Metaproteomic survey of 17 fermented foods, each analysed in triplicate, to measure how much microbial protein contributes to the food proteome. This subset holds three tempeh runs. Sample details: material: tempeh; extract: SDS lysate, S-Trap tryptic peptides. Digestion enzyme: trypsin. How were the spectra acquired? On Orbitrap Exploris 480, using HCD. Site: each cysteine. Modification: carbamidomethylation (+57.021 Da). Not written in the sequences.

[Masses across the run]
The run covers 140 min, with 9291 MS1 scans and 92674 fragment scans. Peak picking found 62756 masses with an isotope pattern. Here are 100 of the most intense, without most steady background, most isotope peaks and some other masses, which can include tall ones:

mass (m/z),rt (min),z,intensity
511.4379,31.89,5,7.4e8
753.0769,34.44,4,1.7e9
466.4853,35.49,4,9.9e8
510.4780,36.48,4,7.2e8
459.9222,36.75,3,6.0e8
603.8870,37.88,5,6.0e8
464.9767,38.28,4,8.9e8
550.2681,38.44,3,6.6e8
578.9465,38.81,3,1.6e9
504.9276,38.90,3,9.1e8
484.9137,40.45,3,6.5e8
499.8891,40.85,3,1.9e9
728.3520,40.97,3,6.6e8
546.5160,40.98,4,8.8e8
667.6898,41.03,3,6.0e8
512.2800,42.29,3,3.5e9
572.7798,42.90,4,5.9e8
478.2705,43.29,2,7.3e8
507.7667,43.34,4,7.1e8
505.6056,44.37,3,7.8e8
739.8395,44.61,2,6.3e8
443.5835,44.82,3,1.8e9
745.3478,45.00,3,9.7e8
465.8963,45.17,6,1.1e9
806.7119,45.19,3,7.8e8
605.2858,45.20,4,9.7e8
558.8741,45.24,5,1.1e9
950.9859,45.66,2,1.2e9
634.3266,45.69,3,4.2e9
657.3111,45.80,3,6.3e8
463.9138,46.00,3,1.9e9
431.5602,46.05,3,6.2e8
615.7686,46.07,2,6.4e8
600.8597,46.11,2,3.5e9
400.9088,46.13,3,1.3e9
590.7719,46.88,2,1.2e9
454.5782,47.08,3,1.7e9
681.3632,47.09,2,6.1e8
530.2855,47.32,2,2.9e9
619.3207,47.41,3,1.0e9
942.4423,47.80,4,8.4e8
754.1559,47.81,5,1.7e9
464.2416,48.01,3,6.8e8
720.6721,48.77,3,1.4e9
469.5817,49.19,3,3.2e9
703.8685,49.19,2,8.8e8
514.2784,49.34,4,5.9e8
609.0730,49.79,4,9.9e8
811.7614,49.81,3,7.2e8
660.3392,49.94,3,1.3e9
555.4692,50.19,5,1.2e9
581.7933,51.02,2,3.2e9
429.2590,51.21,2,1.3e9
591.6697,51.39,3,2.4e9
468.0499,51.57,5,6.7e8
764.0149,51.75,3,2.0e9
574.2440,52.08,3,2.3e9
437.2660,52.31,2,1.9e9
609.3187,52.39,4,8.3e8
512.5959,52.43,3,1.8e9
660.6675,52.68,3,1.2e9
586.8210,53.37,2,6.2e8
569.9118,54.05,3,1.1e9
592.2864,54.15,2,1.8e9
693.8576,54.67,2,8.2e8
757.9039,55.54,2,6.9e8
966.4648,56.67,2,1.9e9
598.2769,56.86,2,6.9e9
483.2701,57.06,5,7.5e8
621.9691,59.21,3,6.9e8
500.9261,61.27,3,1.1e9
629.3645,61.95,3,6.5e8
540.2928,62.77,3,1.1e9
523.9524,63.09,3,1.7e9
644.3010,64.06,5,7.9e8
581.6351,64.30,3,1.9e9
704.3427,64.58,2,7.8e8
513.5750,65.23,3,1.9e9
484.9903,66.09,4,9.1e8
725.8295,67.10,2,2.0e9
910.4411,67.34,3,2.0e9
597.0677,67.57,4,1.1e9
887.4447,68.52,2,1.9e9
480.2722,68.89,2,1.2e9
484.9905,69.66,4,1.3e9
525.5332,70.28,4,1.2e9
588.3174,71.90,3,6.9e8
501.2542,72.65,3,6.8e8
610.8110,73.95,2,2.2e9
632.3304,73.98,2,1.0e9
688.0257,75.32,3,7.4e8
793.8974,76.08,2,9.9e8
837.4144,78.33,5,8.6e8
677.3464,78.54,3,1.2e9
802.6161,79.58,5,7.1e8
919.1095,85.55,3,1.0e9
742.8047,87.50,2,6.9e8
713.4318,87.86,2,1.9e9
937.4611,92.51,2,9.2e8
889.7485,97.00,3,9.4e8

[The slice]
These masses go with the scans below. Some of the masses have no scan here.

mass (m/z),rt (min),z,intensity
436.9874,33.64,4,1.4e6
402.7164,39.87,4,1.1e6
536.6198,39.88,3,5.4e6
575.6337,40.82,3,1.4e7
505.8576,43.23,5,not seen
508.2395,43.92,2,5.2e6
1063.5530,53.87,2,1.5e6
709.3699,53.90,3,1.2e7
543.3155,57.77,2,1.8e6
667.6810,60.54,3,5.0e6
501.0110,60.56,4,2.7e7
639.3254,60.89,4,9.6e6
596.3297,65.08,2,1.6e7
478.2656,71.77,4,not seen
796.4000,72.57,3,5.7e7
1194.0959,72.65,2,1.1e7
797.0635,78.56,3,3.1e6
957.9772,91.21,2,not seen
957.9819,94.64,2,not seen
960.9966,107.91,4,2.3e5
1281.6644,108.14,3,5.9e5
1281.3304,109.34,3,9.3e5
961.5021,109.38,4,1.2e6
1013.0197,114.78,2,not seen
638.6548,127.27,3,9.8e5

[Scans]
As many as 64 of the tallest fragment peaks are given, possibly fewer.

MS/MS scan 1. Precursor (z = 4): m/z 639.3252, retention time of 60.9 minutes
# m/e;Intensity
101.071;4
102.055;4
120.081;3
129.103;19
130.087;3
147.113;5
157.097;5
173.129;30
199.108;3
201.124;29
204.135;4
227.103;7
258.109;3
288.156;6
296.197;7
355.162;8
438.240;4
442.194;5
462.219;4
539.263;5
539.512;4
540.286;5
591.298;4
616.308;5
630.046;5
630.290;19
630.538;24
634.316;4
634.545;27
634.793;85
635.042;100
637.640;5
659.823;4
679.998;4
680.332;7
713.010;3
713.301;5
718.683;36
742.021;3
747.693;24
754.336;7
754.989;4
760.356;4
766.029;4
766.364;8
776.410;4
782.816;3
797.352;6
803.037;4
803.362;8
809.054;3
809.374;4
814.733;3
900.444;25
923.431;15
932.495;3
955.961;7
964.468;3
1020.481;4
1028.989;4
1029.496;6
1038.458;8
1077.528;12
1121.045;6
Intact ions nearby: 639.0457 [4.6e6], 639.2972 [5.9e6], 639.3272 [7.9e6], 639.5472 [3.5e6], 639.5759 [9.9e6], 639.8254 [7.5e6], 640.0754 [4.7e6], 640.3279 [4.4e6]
Annotated peaks: 147.113 (y1 +K) | 204.135 (y2 +G) | 438.240 (y4 +AY) | 923.431 (y8) | 462.219 (y8(2+)) | 1038.458 (y9 +D) | 900.444 (y16(2+)) | 964.468 (y17(2+) +Q) | 1028.989 (y18(2+) +E) | 1077.528 (y19(2+) +P) | 718.683 (y19(3+)) | 1121.045 (y20(2+) +S) | 747.693 (y20(3+)) | 201.124 (b2 +IS) | 129.103 (y1-H2O) | 130.087 (y1-NH3) | 955.961 (y17-NH3(2+)) | 1020.481 (y18-NH3(2+)) | 296.197 (b3-H2O) | 173.129 (a2) | 288.156 (int SIS) | 355.162 (int PEQ) | 442.194 (int SPEQ) | 101.071 (immonium Q) | 102.055 (immonium E) | 1029.496 (y18(2+) 13C)
Peptide call: ISISPEQPTHANLKDPICDAYGK
Posterior probability: 0.99

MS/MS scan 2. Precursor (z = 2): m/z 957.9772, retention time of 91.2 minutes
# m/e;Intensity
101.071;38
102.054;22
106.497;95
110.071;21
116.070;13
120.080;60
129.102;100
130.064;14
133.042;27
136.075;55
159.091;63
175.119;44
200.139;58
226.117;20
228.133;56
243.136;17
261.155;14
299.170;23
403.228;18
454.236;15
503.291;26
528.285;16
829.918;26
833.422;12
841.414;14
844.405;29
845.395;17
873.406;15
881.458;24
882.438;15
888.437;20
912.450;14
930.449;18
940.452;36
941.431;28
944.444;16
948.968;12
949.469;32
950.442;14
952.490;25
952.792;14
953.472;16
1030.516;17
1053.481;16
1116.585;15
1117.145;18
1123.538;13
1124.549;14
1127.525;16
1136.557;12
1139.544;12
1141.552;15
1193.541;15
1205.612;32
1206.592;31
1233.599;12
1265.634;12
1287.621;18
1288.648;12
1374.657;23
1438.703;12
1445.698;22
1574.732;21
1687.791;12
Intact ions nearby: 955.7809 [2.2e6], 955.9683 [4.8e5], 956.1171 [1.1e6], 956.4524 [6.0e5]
Annotated peaks: nothing assigned
Peptide call: none found

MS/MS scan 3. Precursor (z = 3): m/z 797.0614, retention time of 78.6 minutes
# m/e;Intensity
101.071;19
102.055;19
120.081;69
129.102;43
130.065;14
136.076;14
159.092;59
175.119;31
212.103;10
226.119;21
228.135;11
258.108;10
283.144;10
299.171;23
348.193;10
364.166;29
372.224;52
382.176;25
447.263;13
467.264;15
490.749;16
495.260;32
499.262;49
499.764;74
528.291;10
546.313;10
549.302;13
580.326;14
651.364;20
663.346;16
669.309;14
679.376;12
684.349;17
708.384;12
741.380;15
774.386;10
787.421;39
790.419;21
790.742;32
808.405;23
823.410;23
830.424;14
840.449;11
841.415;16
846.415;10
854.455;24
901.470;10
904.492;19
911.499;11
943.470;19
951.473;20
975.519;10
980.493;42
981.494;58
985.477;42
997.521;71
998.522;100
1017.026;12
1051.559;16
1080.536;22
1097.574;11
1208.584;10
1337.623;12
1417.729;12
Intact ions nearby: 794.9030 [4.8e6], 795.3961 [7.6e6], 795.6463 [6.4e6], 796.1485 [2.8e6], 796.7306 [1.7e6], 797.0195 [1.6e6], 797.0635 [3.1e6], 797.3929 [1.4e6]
Annotated peaks: 372.224 (y3 +PQK) | 663.346 (y5 +YQ) | 904.492 (y7 +LQ) | 1051.559 (y8 +F) | 580.326 (b4) | 651.364 (b5 +A) | 708.384 (b6 +G) | 823.410 (b7 +N[Deamidated]) | 951.473 (b8 +Q) | 1208.584 (b10 +EQ) | 1337.623 (b11 +E) | 669.309 (b11(2+)) | 129.102 (y1-H2O) | 774.386 (y6-NH3) | 348.193 (int YLA) | 495.260 (int FYLA) | 101.071 (immonium Q) | 102.055 (immonium E) | 120.081 (immonium F) | 136.076 (immonium Y)
Peptide call: RFYLAGN[Deamidated]QEQEFLQYQPQK via the M+1 peak
Posterior probability: 0.90

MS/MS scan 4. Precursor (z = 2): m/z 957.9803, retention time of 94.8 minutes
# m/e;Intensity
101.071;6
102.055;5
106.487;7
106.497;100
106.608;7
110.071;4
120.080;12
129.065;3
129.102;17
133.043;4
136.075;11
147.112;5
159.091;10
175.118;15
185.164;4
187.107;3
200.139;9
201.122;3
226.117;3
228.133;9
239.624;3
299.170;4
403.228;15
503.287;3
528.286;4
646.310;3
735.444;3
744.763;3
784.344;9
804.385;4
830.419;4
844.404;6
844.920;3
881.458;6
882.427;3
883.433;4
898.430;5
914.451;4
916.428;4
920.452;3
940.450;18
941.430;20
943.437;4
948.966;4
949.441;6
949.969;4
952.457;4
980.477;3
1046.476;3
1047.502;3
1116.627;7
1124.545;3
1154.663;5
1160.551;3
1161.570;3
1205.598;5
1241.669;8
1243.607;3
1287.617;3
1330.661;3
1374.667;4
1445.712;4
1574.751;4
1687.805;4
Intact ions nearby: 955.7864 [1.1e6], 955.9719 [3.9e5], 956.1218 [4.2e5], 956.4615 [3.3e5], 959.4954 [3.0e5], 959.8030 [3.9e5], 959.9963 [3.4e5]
Annotated peaks: 147.112 (y1 +K) | 1124.545 (y9) | 1287.617 (y10 +Y) | 1687.805 (y14) | 844.404 (y14(2+)) | 228.133 (b2 +NI) | 129.102 (y1-H2O) | 200.139 (a2) | 948.966 (prec-H2O(2+)) | 949.441 (prec-NH3(2+)) | 102.055 (immonium E) | 120.080 (immonium F) | 136.075 (immonium Y)
Peptide call: NILEASYDTKFEEIN[Deamidated]K
Posterior probability: 0.40

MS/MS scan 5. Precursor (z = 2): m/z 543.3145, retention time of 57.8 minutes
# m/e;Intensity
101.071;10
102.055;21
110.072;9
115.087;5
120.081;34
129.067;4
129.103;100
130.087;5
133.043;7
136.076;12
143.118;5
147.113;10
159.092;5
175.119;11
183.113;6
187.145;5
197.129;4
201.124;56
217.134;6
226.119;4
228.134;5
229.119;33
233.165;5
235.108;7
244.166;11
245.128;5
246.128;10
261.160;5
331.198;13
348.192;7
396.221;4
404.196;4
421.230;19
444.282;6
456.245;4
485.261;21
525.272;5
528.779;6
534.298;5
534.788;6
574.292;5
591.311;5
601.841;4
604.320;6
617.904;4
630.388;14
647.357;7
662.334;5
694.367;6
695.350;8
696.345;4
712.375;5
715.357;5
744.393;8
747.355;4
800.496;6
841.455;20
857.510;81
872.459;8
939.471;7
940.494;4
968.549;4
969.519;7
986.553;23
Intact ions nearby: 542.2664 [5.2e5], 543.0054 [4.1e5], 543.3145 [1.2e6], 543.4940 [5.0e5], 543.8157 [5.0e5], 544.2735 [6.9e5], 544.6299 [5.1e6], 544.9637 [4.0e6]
Annotated peaks: 147.113 (y1 +K) | 244.166 (y2 +P) | 331.198 (y3 +S) | 444.282 (y4 +I) | 630.388 (y6 +SV) | 800.496 (y8 +GL) | 857.510 (y9 +G) | 986.553 (y10 +E) | 229.119 (b2 +VE) | 456.245 (b5 +GGL) | 129.103 (y1-H2O) | 130.087 (y1-NH3) | 968.549 (y10-H2O) | 969.519 (y10-NH3) | 525.272 (b6-H2O) | 201.124 (a2) | 228.134 (int GGL) | 102.055 (immonium E)
Peptide call: VEGGLSVISPK
Posterior probability: 0.99

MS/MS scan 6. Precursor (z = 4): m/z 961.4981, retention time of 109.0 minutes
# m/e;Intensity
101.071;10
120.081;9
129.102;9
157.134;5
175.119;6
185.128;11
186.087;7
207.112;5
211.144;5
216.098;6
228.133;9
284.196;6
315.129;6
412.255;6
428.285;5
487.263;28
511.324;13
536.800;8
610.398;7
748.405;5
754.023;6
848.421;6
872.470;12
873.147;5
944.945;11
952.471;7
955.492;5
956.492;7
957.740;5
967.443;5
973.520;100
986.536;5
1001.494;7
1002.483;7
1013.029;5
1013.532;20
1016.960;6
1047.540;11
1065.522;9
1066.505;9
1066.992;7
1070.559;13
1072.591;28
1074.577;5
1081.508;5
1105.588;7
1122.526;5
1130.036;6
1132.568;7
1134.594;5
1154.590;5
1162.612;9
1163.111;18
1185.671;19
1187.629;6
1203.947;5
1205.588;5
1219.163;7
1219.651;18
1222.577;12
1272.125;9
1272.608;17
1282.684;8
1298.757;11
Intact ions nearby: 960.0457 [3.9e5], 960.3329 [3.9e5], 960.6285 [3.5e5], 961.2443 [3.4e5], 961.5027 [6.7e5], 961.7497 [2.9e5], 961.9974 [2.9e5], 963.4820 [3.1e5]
Annotated peaks: 175.119 (y1 +R) | 748.405 (y7) | 973.520 (y9 +PQ) | 487.263 (y9(2+)) | 1072.591 (y10 +V) | 536.800 (y10(2+)) | 1185.671 (y11 +I) | 1298.757 (y12 +L) | 185.128 (b2 +AL) | 284.196 (b3 +V) | 412.255 (b4 +Q) | 511.324 (b5 +V) | 610.398 (b6 +V) | 944.945 (b17(2+)) | 1001.494 (b18(2+) +L) | 1065.522 (b19(2+) +Q) | 1130.036 (b20(2+) +E) | 1222.577 (b22(2+) +GQ) | 1272.125 (b23(2+) +V) | 157.134 (a2) | 956.492 (prec-H2O(4+)) | 186.087 (int GQ) | 228.133 (int VQ) | 315.129 (int QEG) | 101.071 (immonium Q) | 120.081 (immonium F)
Peptide call: ALVQVVNCN[Deamidated]GERVFDGELQEGQVLIVPQNFAVAAR via the M+2 peak
Posterior probability: 0.75
Runners-up: ALVQVVN[Deamidated]CNGERVFDGELQEGQVLIVPQNFAVAAR via the M+2 peak (confidence 0.15)

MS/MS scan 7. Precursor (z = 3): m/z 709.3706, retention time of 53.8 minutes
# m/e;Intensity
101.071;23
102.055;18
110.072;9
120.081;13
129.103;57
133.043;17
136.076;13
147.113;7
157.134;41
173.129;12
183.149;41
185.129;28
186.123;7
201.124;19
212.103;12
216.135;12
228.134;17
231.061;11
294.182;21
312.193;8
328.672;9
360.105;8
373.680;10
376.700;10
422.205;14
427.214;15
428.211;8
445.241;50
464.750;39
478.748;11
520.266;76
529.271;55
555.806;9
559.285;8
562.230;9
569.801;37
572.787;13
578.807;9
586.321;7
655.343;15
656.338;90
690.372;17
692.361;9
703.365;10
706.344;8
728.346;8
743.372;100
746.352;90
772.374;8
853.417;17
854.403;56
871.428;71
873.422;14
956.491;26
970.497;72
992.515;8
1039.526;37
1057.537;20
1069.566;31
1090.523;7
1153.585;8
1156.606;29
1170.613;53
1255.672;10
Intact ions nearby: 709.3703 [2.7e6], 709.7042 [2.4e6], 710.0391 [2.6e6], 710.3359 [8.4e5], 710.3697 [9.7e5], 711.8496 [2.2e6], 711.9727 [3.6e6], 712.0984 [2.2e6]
Annotated peaks: 147.113 (y1 +K) | 445.241 (y4 +PNS) | 559.285 (y5 +N) | 656.338 (y6 +P) | 328.672 (y6(2+)) | 743.372 (y7 +S) | 871.428 (y8 +Q) | 970.497 (y9 +V) | 1069.566 (y10 +V) | 1170.613 (y11 +T) | 185.129 (b2 +AL) | 586.321 (b6) | 746.352 (b7 +C) | 373.680 (b7(2+)) | 422.205 (b8(2+) +P) | 956.491 (b9 +I) | 478.748 (b9(2+)) | 1057.537 (b10 +T) | 529.271 (b10(2+)) | 1156.606 (b11 +V) | 578.807 (b11(2+)) | 1255.672 (b12 +V) | 129.103 (y1-H2O) | 216.135 (y2-H2O) | 428.211 (y4-NH3) | 853.417 (y8-H2O) | 854.403 (y8-NH3) | 427.214 (y8-H2O(2+)) | 1153.585 (y11-NH3) | 728.346 (b7-H2O) | 1039.526 (b10-H2O) | 520.266 (b10-H2O(2+)) | 569.801 (b11-H2O(2+)) | 157.134 (a2) | 703.365 (prec-H2O(3+)) | 173.129 (int TV-CO) | 186.123 (int GK) | 201.124 (int TV) | 212.103 (int PN) | 228.134 (int VQ) | 294.182 (int PIT-H2O) | 312.193 (int PIT) | 101.071 (immonium Q) | 133.043 (immonium C(cam))
Peptide call: ALGKDTCPITVVQSPNPNSK
Posterior probability: 0.99

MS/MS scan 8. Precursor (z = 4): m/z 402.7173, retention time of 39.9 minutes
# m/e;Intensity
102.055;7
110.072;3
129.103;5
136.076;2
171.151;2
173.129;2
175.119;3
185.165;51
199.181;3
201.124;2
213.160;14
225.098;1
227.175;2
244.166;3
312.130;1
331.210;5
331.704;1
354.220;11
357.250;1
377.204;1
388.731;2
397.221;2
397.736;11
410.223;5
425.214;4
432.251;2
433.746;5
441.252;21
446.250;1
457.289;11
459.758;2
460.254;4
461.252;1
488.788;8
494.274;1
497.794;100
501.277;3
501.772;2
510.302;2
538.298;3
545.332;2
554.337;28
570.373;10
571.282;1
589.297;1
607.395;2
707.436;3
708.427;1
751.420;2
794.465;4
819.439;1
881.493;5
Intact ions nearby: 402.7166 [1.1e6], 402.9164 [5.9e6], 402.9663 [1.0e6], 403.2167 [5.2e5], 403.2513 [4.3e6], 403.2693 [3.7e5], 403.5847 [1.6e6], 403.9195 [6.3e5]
Annotated peaks: 175.119 (y1 +R) | 331.210 (y3 +GV) | 460.254 (y4 +E) | 589.297 (y5 +E) | 494.274 (b4) | 819.439 (b7 +PVE) | 410.223 (b7(2+)) | 459.758 (b8(2+) +V) | 571.282 (y5-H2O) | 501.277 (b9-H2O(2+)) | 501.772 (b9-NH3(2+)) | 102.055 (immonium E) | 110.072 (immonium H)
Peptide call: KEVHPVEVTEEGVR
Posterior probability: 0.90
Likely also present: VILSSHLGRPK, 3+, precursor 402.92. Ions: 213.160 (b2) | 244.166 (y2) | 457.289 (y4) | 570.373 (y5) | 707.436 (y6) | 794.465 (y7) | 881.493 (y8)

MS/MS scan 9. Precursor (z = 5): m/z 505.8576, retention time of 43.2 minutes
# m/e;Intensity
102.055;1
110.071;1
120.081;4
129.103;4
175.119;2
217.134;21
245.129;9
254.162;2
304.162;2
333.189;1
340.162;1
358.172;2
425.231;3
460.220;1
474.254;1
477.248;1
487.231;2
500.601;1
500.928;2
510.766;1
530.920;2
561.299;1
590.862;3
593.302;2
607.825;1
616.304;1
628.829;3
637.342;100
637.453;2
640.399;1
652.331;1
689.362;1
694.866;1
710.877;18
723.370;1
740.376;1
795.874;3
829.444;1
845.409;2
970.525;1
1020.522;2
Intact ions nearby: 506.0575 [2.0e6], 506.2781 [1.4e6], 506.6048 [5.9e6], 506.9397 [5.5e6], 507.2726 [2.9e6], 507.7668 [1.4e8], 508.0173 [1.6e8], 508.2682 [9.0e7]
Annotated peaks: 652.331 (y5) | 723.370 (y6 +A) | 129.103 (b2(2+) +KK) | 795.874 (b13(2+)) | 530.920 (b13(3+)) | 845.409 (b14(2+) +V) | 102.055 (immonium E) | 110.071 (immonium H) | 120.081 (immonium F)
Peptide call: KKDEEDKPHPQEEVIATEFQK
Posterior probability: 0.90

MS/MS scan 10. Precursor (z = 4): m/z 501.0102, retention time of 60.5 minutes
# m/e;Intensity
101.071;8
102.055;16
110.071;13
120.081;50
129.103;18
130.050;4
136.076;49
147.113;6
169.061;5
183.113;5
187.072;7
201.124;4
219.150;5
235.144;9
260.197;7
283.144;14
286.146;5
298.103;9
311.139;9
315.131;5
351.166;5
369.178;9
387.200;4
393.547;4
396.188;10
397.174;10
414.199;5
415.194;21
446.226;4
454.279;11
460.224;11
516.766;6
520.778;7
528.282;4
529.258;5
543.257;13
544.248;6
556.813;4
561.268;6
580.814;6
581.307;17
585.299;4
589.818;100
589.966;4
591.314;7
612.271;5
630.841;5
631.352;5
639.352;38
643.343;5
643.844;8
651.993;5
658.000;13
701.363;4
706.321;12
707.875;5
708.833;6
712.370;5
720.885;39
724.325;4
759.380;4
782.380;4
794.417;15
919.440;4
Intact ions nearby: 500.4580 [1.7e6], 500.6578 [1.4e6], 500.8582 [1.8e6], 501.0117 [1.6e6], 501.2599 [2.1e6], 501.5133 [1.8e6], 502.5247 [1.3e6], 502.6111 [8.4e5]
Annotated peaks: 147.113 (y1 +K) | 260.197 (y2 +L) | 454.279 (y4 +GH) | 589.818 (y10(2+)) | 393.547 (y10(3+)) | 639.352 (y11(2+) +V) | 720.885 (y12(2+) +Y) | 794.417 (y13(2+) +F) | 315.131 (b3 +QGE) | 414.199 (b4 +V) | 561.268 (b5 +F) | 724.325 (b6 +Y) | 129.103 (y1-H2O) | 580.814 (y10-H2O(2+)) | 581.307 (y10-NH3(2+)) | 630.841 (y11-NH3(2+)) | 712.370 (y12-NH3(2+)) | 169.061 (b2-NH3) | 298.103 (b3-NH3) | 396.188 (b4-H2O) | 397.174 (b4-NH3) | 543.257 (b5-H2O) | 706.321 (b6-H2O) | 708.833 (b12-H2O(2+)) | 919.440 (b16-NH3(2+)) | 101.071 (a1) | 187.072 (int GE) | 283.144 (int FY-CO) | 311.139 (int FY) | 612.271 (int PRDEN) | 102.055 (immonium E) | 110.071 (immonium H) | 120.081 (immonium F) | 136.076 (immonium Y)
Peptide call: QGEVFYVPRDENLGHLK
Posterior probability: 0.99

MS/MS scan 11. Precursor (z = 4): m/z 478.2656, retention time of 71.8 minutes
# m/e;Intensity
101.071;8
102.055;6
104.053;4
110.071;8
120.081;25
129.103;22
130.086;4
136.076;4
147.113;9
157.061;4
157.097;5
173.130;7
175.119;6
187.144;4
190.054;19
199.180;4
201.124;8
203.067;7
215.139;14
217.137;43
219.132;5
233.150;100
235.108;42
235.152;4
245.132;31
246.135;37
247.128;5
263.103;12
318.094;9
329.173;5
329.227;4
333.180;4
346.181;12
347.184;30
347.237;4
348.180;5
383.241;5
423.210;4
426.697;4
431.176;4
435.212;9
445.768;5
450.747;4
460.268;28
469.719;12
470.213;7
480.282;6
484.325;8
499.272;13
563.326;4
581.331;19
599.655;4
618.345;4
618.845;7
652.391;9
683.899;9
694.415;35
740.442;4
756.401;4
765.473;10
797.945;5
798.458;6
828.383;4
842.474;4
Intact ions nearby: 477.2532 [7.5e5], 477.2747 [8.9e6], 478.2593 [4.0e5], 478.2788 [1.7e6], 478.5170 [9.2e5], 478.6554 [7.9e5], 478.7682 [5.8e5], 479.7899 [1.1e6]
Annotated peaks: 147.113 (y1 +K) | 217.137 (y5(3+)) | 499.272 (y8(2+) +SNF) | 563.326 (y9(2+) +K) | 683.899 (y11(2+) +LQ) | 740.442 (y12(2+) +L) | 797.945 (y13(2+) +D) | 599.655 (y15(3+) +SD) | 201.124 (b2 +LS) | 431.176 (b4 +DD) | 129.103 (y1-H2O) | 130.086 (y1-NH3) | 618.345 (y10-H2O(2+)) | 618.845 (y10-NH3(2+)) | 173.130 (a2) | 101.071 (immonium Q) | 120.081 (immonium F)
Peptide call: LSDDLLQKSNFNIFKK
Posterior probability: 0.99

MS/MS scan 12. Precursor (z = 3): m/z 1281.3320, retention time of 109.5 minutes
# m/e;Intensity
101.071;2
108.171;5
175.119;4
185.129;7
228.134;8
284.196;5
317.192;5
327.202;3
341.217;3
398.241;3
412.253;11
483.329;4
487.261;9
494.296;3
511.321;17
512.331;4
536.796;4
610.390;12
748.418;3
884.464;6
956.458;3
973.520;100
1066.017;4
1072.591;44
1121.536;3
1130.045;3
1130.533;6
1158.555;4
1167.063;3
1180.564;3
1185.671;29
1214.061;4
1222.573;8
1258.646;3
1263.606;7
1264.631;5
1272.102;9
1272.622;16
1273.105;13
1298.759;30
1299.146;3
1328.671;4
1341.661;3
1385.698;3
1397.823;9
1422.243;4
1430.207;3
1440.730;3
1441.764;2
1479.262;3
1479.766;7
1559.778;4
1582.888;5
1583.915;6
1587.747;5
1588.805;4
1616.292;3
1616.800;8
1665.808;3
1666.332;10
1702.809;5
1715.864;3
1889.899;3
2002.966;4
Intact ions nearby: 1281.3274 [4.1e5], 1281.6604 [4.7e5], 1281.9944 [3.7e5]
Annotated peaks: 175.119 (y1 +R) | 317.192 (y3 +AA) | 748.418 (y7) | 973.520 (y9 +PQ) | 487.261 (y9(2+)) | 1072.591 (y10 +V) | 536.796 (y10(2+)) | 1185.671 (y11 +I) | 1298.759 (y12 +L) | 1397.823 (y13 +V) | 1582.888 (y15 +GQ) | 1422.243 (y26(2+)) | 1479.766 (y27(2+) +N[Deamidated]) | 1559.778 (y28(2+) +C) | 1616.800 (y29(2+) +N) | 1666.332 (y30(2+) +V) | 1715.864 (y31(2+) +V) | 185.129 (b2 +AL) | 284.196 (b3 +V) | 412.253 (b4 +Q) | 511.321 (b5 +V) | 610.390 (b6 +V) | 884.464 (b8 +NC) | 1341.661 (b12) | 1440.730 (b13 +V) | 1702.809 (b15 +FD) | 1066.017 (b19(2+)) | 1130.533 (b20(2+) +E) | 1272.622 (b23(2+) +GQV) | 1385.698 (b25(2+) +LI) | 494.296 (b5-NH3) | 1121.536 (b20-H2O(2+)) | 1214.061 (b22-H2O(2+)) | 1263.606 (b23-H2O(2+)) | 483.329 (a5) | 228.134 (int VQ) | 327.202 (int VQV) | 341.217 (int LVQ) | 398.241 (int GQVL) | 101.071 (immonium Q)
Peptide call: ALVQVVNCN[Deamidated]GERVFDGELQ[Deamidated]EGQVLIVPQNFAVAAR
Posterior probability: 0.70
Runners-up: ALVQVVNCN[Deamidated]GERVFDGELQEGQ[Deamidated]VLIVPQNFAVAAR (confidence 0.30)

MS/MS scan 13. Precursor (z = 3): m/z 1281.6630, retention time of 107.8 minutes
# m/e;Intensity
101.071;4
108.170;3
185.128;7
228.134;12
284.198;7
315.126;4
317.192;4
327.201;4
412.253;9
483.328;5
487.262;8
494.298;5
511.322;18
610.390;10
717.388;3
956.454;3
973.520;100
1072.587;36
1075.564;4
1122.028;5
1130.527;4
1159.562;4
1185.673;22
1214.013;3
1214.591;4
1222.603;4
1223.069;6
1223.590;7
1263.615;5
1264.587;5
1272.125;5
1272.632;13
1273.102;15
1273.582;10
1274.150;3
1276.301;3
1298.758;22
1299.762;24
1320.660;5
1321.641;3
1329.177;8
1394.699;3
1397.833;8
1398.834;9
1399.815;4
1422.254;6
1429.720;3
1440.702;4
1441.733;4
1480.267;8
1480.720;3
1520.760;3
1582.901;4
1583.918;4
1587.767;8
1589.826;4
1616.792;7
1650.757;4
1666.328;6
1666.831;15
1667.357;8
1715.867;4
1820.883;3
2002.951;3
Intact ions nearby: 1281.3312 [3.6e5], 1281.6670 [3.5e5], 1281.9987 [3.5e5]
Annotated peaks: 317.192 (y3 +AAR) | 973.520 (y9) | 487.262 (y9(2+)) | 1072.587 (y10 +V) | 1185.673 (y11 +I) | 1298.758 (y12 +L) | 1397.833 (y13 +V) | 1582.901 (y15 +GQ) | 185.128 (b2 +AL) | 284.198 (b3 +V) | 412.253 (b4 +Q) | 511.322 (b5 +V) | 610.390 (b6 +V) | 1440.702 (b13) | 1272.125 (b23(2+)) | 494.298 (b5-NH3) | 483.328 (a5) | 228.134 (int VQ) | 327.201 (int VQV) | 101.071 (immonium Q) | 1272.632 (b23(2+) 13C) | 1299.762 (y12 13C) | 1398.834 (y13 13C)
Peptide call: ALVQVVNCN[Deamidated]GERVFDGELQEGQVLIVPQNFAVAAR via the M+2 peak
Posterior probability: 0.70
Runners-up: ALVQVVN[Deamidated]CNGERVFDGELQEGQVLIVPQNFAVAAR via the M+2 peak (confidence 0.15)

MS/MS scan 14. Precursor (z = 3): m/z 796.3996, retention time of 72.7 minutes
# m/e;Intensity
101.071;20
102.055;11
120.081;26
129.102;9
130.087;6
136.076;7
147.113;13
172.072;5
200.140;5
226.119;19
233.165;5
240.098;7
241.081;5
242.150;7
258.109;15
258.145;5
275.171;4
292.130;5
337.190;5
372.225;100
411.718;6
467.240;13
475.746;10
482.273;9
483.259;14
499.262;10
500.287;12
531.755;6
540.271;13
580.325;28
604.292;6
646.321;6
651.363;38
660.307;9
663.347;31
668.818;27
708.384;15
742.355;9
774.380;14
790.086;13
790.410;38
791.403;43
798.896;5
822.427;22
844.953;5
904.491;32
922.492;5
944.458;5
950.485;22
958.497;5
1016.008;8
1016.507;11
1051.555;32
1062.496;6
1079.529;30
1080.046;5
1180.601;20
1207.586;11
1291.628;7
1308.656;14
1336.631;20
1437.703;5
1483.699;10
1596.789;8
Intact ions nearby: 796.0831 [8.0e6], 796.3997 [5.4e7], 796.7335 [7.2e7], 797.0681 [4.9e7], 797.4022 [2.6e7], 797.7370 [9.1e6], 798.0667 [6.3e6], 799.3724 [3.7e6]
Annotated peaks: 147.113 (y1 +K) | 275.171 (y2 +Q) | 372.225 (y3 +P) | 500.287 (y4 +Q) | 663.347 (y5 +Y) | 791.403 (y6 +Q) | 904.491 (y7 +L) | 1051.555 (y8 +F) | 1180.601 (y9 +E) | 1308.656 (y10 +Q) | 1437.703 (y11 +E) | 467.240 (b3 +RFY) | 580.325 (b4 +L) | 651.363 (b5 +A) | 708.384 (b6 +G) | 822.427 (b7 +N) | 411.718 (b7(2+)) | 950.485 (b8 +Q) | 475.746 (b8(2+)) | 1079.529 (b9 +E) | 540.271 (b9(2+)) | 1207.586 (b10 +Q) | 604.292 (b10(2+)) | 1336.631 (b11 +E) | 668.818 (b11(2+)) | 1483.699 (b12 +F) | 742.355 (b12(2+)) | 1596.789 (b13 +L) | 798.896 (b13(2+)) | 944.458 (b15(2+) +QY) | 129.102 (y1-H2O) | 130.087 (y1-NH3) | 258.145 (y2-NH3) | 482.273 (y4-H2O) | 483.259 (y4-NH3) | 646.321 (y5-NH3) | 774.380 (y6-NH3) | 1291.628 (y10-NH3) | 1062.496 (b9-NH3) | 531.755 (b9-NH3(2+)) | 660.307 (b11-NH3(2+)) | 922.492 (a8) | 172.072 (int GN) | 226.119 (int QP) | 240.098 (int QE-H2O) | 242.150 (int LQ) | 258.109 (int QE) | 292.130 (int QY) | 101.071 (immonium Q) | 102.055 (immonium E) | 120.081 (immonium F) | 136.076 (immonium Y)
Peptide call: RFYLAGNQEQEFLQYQPQK
Posterior probability: 0.99

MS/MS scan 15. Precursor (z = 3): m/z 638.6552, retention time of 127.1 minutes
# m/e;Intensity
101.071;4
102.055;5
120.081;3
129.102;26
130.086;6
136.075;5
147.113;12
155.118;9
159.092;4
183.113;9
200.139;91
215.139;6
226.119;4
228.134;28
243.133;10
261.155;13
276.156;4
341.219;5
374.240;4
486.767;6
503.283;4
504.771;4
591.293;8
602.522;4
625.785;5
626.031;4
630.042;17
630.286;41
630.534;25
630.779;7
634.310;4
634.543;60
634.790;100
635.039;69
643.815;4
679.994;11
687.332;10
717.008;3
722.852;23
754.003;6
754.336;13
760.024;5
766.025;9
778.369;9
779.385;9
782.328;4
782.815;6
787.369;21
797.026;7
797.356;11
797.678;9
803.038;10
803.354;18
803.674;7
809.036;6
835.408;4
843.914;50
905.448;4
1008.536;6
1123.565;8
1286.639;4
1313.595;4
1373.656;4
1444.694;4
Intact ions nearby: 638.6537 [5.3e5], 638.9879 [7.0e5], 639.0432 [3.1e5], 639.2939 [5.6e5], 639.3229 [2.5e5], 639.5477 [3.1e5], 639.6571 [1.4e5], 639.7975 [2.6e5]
Annotated peaks: 147.113 (y1 +K) | 261.155 (y2 +N) | 374.240 (y3 +I) | 503.283 (y4 +E) | 779.385 (y6 +FE) | 1008.536 (y8 +TK) | 504.771 (y8(2+)) | 1123.565 (y9 +D) | 643.815 (y10(2+) +Y) | 1373.656 (y11 +S) | 687.332 (y11(2+)) | 1444.694 (y12 +A) | 722.852 (y12(2+)) | 787.369 (y13(2+) +E) | 843.914 (y14(2+) +L) | 228.134 (b2 +NI) | 341.219 (b3 +L) | 129.102 (y1-H2O) | 130.086 (y1-NH3) | 778.369 (y13-H2O(2+)) | 835.408 (y14-NH3(2+)) | 200.139 (a2) | 102.055 (immonium E) | 120.081 (immonium F) | 136.075 (immonium Y)
Peptide call: NILEASYDTKFEEINK
Posterior probability: 0.99

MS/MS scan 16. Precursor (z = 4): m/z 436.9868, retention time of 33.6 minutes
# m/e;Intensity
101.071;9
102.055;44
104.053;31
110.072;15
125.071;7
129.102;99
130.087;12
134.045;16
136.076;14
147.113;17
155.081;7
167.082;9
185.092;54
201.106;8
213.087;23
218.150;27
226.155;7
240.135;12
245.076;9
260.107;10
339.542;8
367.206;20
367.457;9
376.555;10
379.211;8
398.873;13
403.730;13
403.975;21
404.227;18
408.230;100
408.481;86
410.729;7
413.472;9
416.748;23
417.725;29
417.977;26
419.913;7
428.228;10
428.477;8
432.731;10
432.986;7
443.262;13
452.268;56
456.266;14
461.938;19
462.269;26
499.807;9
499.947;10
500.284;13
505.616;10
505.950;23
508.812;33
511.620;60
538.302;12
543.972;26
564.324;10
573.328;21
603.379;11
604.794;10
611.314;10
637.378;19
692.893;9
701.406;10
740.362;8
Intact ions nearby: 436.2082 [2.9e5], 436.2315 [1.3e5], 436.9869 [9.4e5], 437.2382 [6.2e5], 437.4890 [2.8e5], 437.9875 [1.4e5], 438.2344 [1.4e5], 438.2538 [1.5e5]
Annotated peaks: 147.113 (y1 +K) | 218.150 (y2 +A) | 603.379 (y5 +KKE) | 416.748 (y7(2+) +TQ) | 452.268 (y8(2+) +A) | 508.812 (y9(2+) +L) | 339.542 (y9(3+)) | 573.328 (y10(2+) +E) | 637.378 (y11(2+) +K) | 701.406 (y12(2+) +Q) | 511.620 (y13(3+) +M) | 543.972 (y14(3+) +P) | 213.087 (b2 +DP) | 129.102 (y1-H2O) | 130.087 (y1-NH3) | 408.230 (y7-NH3(2+)) | 443.262 (y8-H2O(2+)) | 499.807 (y9-H2O(2+)) | 564.324 (y10-H2O(2+)) | 692.893 (y12-NH3(2+)) | 185.092 (a2) | 432.731 (prec-NH3(4+)) | 260.107 (int MQ) | 101.071 (immonium Q) | 102.055 (immonium E) | 104.053 (immonium M) | 432.986 (prec-NH3(4+) 13C)
Peptide call: DPMQKELATQKKEAK
Posterior probability: 0.99

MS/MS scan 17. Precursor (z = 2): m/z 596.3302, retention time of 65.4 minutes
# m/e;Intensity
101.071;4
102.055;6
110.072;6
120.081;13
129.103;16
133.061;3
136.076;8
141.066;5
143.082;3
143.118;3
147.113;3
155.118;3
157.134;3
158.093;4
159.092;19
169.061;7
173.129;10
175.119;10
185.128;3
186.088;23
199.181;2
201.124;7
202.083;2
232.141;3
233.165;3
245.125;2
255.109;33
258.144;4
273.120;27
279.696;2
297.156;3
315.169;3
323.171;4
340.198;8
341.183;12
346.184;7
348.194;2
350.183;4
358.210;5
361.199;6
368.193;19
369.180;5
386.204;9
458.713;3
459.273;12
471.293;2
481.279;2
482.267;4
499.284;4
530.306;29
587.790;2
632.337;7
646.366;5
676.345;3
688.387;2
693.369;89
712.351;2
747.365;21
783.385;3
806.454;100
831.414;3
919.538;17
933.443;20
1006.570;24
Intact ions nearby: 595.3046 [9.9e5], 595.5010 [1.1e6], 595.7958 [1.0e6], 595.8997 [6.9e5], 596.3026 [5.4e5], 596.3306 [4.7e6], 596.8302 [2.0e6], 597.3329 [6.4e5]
Annotated peaks: 175.119 (y1 +R) | 232.141 (y2 +G) | 346.184 (y3 +N) | 459.273 (y4 +L) | 530.306 (y5 +A) | 693.369 (y6 +Y) | 806.454 (y7 +I) | 919.538 (y8 +I) | 1006.570 (y9 +S) | 186.088 (b2 +AN) | 273.120 (b3 +S) | 386.204 (b4 +I) | 499.284 (b5 +I) | 676.345 (y6-NH3) | 169.061 (b2-NH3) | 255.109 (b3-H2O) | 368.193 (b4-H2O) | 369.180 (b4-NH3) | 481.279 (b5-H2O) | 482.267 (b5-NH3) | 158.093 (a2) | 245.125 (a3) | 358.210 (a4) | 471.293 (a5) | 157.134 (int AL-CO) | 173.129 (int SI-CO) | 185.128 (int AL) | 201.124 (int SI) | 202.083 (int NS) | 297.156 (int NSI-H2O) | 315.169 (int NSI) | 348.194 (int IYA) | 136.076 (immonium Y)
Peptide call: ANSIIYALNGR
Posterior probability: 0.99

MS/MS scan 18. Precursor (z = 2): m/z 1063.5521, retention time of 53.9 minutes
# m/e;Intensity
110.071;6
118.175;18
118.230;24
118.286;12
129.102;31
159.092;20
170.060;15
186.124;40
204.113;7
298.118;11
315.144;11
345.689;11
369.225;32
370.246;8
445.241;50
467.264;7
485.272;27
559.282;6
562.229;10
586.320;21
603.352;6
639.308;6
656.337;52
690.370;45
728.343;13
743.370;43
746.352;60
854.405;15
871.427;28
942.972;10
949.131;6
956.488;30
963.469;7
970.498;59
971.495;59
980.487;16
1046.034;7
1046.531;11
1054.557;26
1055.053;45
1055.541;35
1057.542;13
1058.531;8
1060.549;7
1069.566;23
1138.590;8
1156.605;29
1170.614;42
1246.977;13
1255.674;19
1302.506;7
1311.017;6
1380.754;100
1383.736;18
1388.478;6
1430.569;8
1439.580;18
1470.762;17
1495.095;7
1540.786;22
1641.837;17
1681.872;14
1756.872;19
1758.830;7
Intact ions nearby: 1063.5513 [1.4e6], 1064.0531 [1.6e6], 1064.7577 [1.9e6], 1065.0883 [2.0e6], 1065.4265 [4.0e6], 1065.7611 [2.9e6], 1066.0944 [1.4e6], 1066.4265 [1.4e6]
The same neutral mass as scan 7, at another charge and at about the same time. Shared peaks include scan 7's y4, y5, y6, y7, y8, y9, y10 and y11.
Annotated peaks: 445.241 (y4) | 559.282 (y5 +N) | 656.337 (y6 +P) | 743.370 (y7 +S) | 871.427 (y8 +Q) | 970.498 (y9 +V) | 1069.566 (y10 +V) | 1170.614 (y11 +T) | 1380.754 (y13 +PI) | 1540.786 (y14 +C) | 1641.837 (y15 +T) | 1756.872 (y16 +D) | 942.972 (y17(2+) +K) | 971.495 (y18(2+) +G) | 370.246 (b4) | 485.272 (b5 +D) | 586.320 (b6 +T) | 746.352 (b7 +C) | 956.488 (b9 +PI) | 1057.542 (b10 +T) | 1156.605 (b11 +V) | 1255.674 (b12 +V) | 1383.736 (b13 +Q) | 1470.762 (b14 +S) | 1681.872 (b16 +PN) | 129.102 (y1-H2O) | 639.308 (y6-NH3) | 854.405 (y8-NH3) | 467.264 (b5-H2O) | 728.343 (b7-H2O) | 1138.590 (b11-H2O) | 186.124 (int GK)
Peptide call: ALGKDTCPITVVQSPNPNSK
Posterior probability: 0.99

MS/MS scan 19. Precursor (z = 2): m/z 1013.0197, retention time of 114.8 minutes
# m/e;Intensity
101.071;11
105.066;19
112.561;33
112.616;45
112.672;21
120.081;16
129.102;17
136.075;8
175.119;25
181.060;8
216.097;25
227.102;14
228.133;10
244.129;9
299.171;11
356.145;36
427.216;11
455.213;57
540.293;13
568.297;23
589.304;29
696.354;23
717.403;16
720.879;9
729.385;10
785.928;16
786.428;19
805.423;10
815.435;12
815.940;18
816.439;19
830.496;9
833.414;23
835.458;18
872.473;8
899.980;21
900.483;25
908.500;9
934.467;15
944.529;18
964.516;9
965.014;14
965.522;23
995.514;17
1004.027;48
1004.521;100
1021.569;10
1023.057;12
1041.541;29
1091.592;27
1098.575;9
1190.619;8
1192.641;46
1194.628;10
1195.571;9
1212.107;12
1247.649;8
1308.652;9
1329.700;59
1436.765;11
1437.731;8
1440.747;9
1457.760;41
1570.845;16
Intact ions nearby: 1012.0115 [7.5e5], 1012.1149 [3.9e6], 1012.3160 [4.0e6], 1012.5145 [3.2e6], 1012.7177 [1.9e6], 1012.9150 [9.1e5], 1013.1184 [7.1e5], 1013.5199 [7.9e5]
Annotated peaks: 175.119 (y1 +R) | 589.304 (y5) | 717.403 (y6 +K) | 944.529 (y8 +NL) | 1091.592 (y9 +F) | 1192.641 (y10 +T) | 1329.700 (y11 +H) | 1457.760 (y12 +Q) | 729.385 (y12(2+)) | 1570.845 (y13 +I) | 785.928 (y13(2+)) | 835.458 (y14(2+) +V) | 899.980 (y15(2+) +E) | 227.102 (b2 +PE) | 356.145 (b3 +E) | 455.213 (b4 +V) | 568.297 (b5 +I) | 696.354 (b6 +Q) | 833.414 (b7 +H) | 934.467 (b8 +T) | 1195.571 (b10 +FN) | 1308.652 (b11 +L) | 427.216 (a4) | 805.423 (a7) | 1004.027 (prec-H2O(2+)) | 1004.521 (prec-NH3(2+)) | 216.097 (int SQ) | 228.133 (int NL) | 101.071 (immonium Q) | 120.081 (immonium F) | 786.428 (y13(2+) 13C) | 900.483 (y15(2+) 13C)
Peptide call: PEEVIQHTFNLKSQQAR
Posterior probability: 0.90

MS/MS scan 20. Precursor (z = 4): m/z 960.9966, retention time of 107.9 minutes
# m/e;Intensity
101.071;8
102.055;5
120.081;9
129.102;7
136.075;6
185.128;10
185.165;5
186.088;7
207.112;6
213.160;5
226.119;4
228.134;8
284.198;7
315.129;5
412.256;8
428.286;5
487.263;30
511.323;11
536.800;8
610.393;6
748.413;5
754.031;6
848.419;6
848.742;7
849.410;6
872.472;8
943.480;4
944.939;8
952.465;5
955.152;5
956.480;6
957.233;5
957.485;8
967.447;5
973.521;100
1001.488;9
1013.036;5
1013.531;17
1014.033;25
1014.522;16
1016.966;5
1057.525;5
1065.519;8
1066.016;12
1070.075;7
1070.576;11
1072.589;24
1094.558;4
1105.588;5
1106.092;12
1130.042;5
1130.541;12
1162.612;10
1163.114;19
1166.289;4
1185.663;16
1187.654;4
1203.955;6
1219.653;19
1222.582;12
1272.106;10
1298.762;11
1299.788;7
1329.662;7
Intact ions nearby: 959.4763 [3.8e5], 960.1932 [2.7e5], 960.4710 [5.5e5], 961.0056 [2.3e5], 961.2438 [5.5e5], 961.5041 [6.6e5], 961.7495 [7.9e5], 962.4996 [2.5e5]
Annotated peaks: 748.413 (y7) | 973.521 (y9 +PQ) | 487.263 (y9(2+)) | 1072.589 (y10 +V) | 536.800 (y10(2+)) | 1185.663 (y11 +I) | 1298.762 (y12 +L) | 1070.075 (y20(2+)) | 185.128 (b2 +AL) | 284.198 (b3 +V) | 412.256 (b4 +Q) | 511.323 (b5 +V) | 610.393 (b6 +V) | 944.939 (b17(2+)) | 1001.488 (b18(2+) +L) | 1065.519 (b19(2+) +Q) | 1130.042 (b20(2+) +E) | 1222.582 (b22(2+) +GQ) | 1272.106 (b23(2+) +V) | 956.480 (prec-H2O(4+)) | 185.165 (int LV-CO) | 186.088 (int GQ) | 213.160 (int LV) | 226.119 (int PQ) | 228.134 (int VQ) | 315.129 (int QEG) | 101.071 (immonium Q) | 102.055 (immonium E) | 120.081 (immonium F) | 1066.016 (b19(2+) 13C) | 1070.576 (y20(2+) 13C) | 1130.541 (b20(2+) 13C)
Peptide call: ALVQVVNCN[Deamidated]GERVFDGELQEGQVLIVPQNFAVAAR
Posterior probability: 0.65
Runners-up: ALVQVVN[Deamidated]CNGERVFDGELQEGQVLIVPQNFAVAAR (confidence 0.10)

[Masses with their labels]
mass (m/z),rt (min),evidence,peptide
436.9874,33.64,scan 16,DPMQKELATQKKEAK
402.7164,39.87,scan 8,KEVHPVEVTEEGVR
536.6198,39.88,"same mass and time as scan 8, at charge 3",KEVHPVEVTEEGVR
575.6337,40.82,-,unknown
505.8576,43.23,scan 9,KKDEEDKPHPQEEVIATEFQK
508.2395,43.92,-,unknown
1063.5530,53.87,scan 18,ALGKDTCPITVVQSPNPNSK
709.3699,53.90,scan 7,ALGKDTCPITVVQSPNPNSK
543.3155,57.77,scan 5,VEGGLSVISPK
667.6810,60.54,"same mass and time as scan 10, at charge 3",QGEVFYVPRDENLGHLK
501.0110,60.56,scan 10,QGEVFYVPRDENLGHLK
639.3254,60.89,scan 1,ISISPEQPTHANLKDPICDAYGK
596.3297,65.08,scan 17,ANSIIYALNGR
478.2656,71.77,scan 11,LSDDLLQKSNFNIFKK
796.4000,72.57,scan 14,RFYLAGNQEQEFLQYQPQK
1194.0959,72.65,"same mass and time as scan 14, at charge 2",RFYLAGNQEQEFLQYQPQK
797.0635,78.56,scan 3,RFYLAGN[Deamidated]QEQEFLQYQPQK via the M+1 peak
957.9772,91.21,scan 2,unknown
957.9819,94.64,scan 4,NILEASYDTKFEEIN[Deamidated]K (only a guess)
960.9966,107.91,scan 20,ALVQVVNCN[Deamidated]GERVFDGELQEGQVLIVPQNFAVAAR (uncertain)
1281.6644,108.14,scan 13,ALVQVVNCN[Deamidated]GERVFDGELQEGQVLIVPQNFAVAAR via the M+2 peak (uncertain)
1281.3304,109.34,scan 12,ALVQVVNCN[Deamidated]GERVFDGELQ[Deamidated]EGQVLIVPQNFAVAAR (site uncertain)
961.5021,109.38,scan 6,ALVQVVNCN[Deamidated]GERVFDGELQEGQVLIVPQNFAVAAR via the M+2 peak (uncertain)
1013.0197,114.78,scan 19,PEEVIQHTFNLKSQQAR
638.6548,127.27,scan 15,NILEASYDTKFEEINK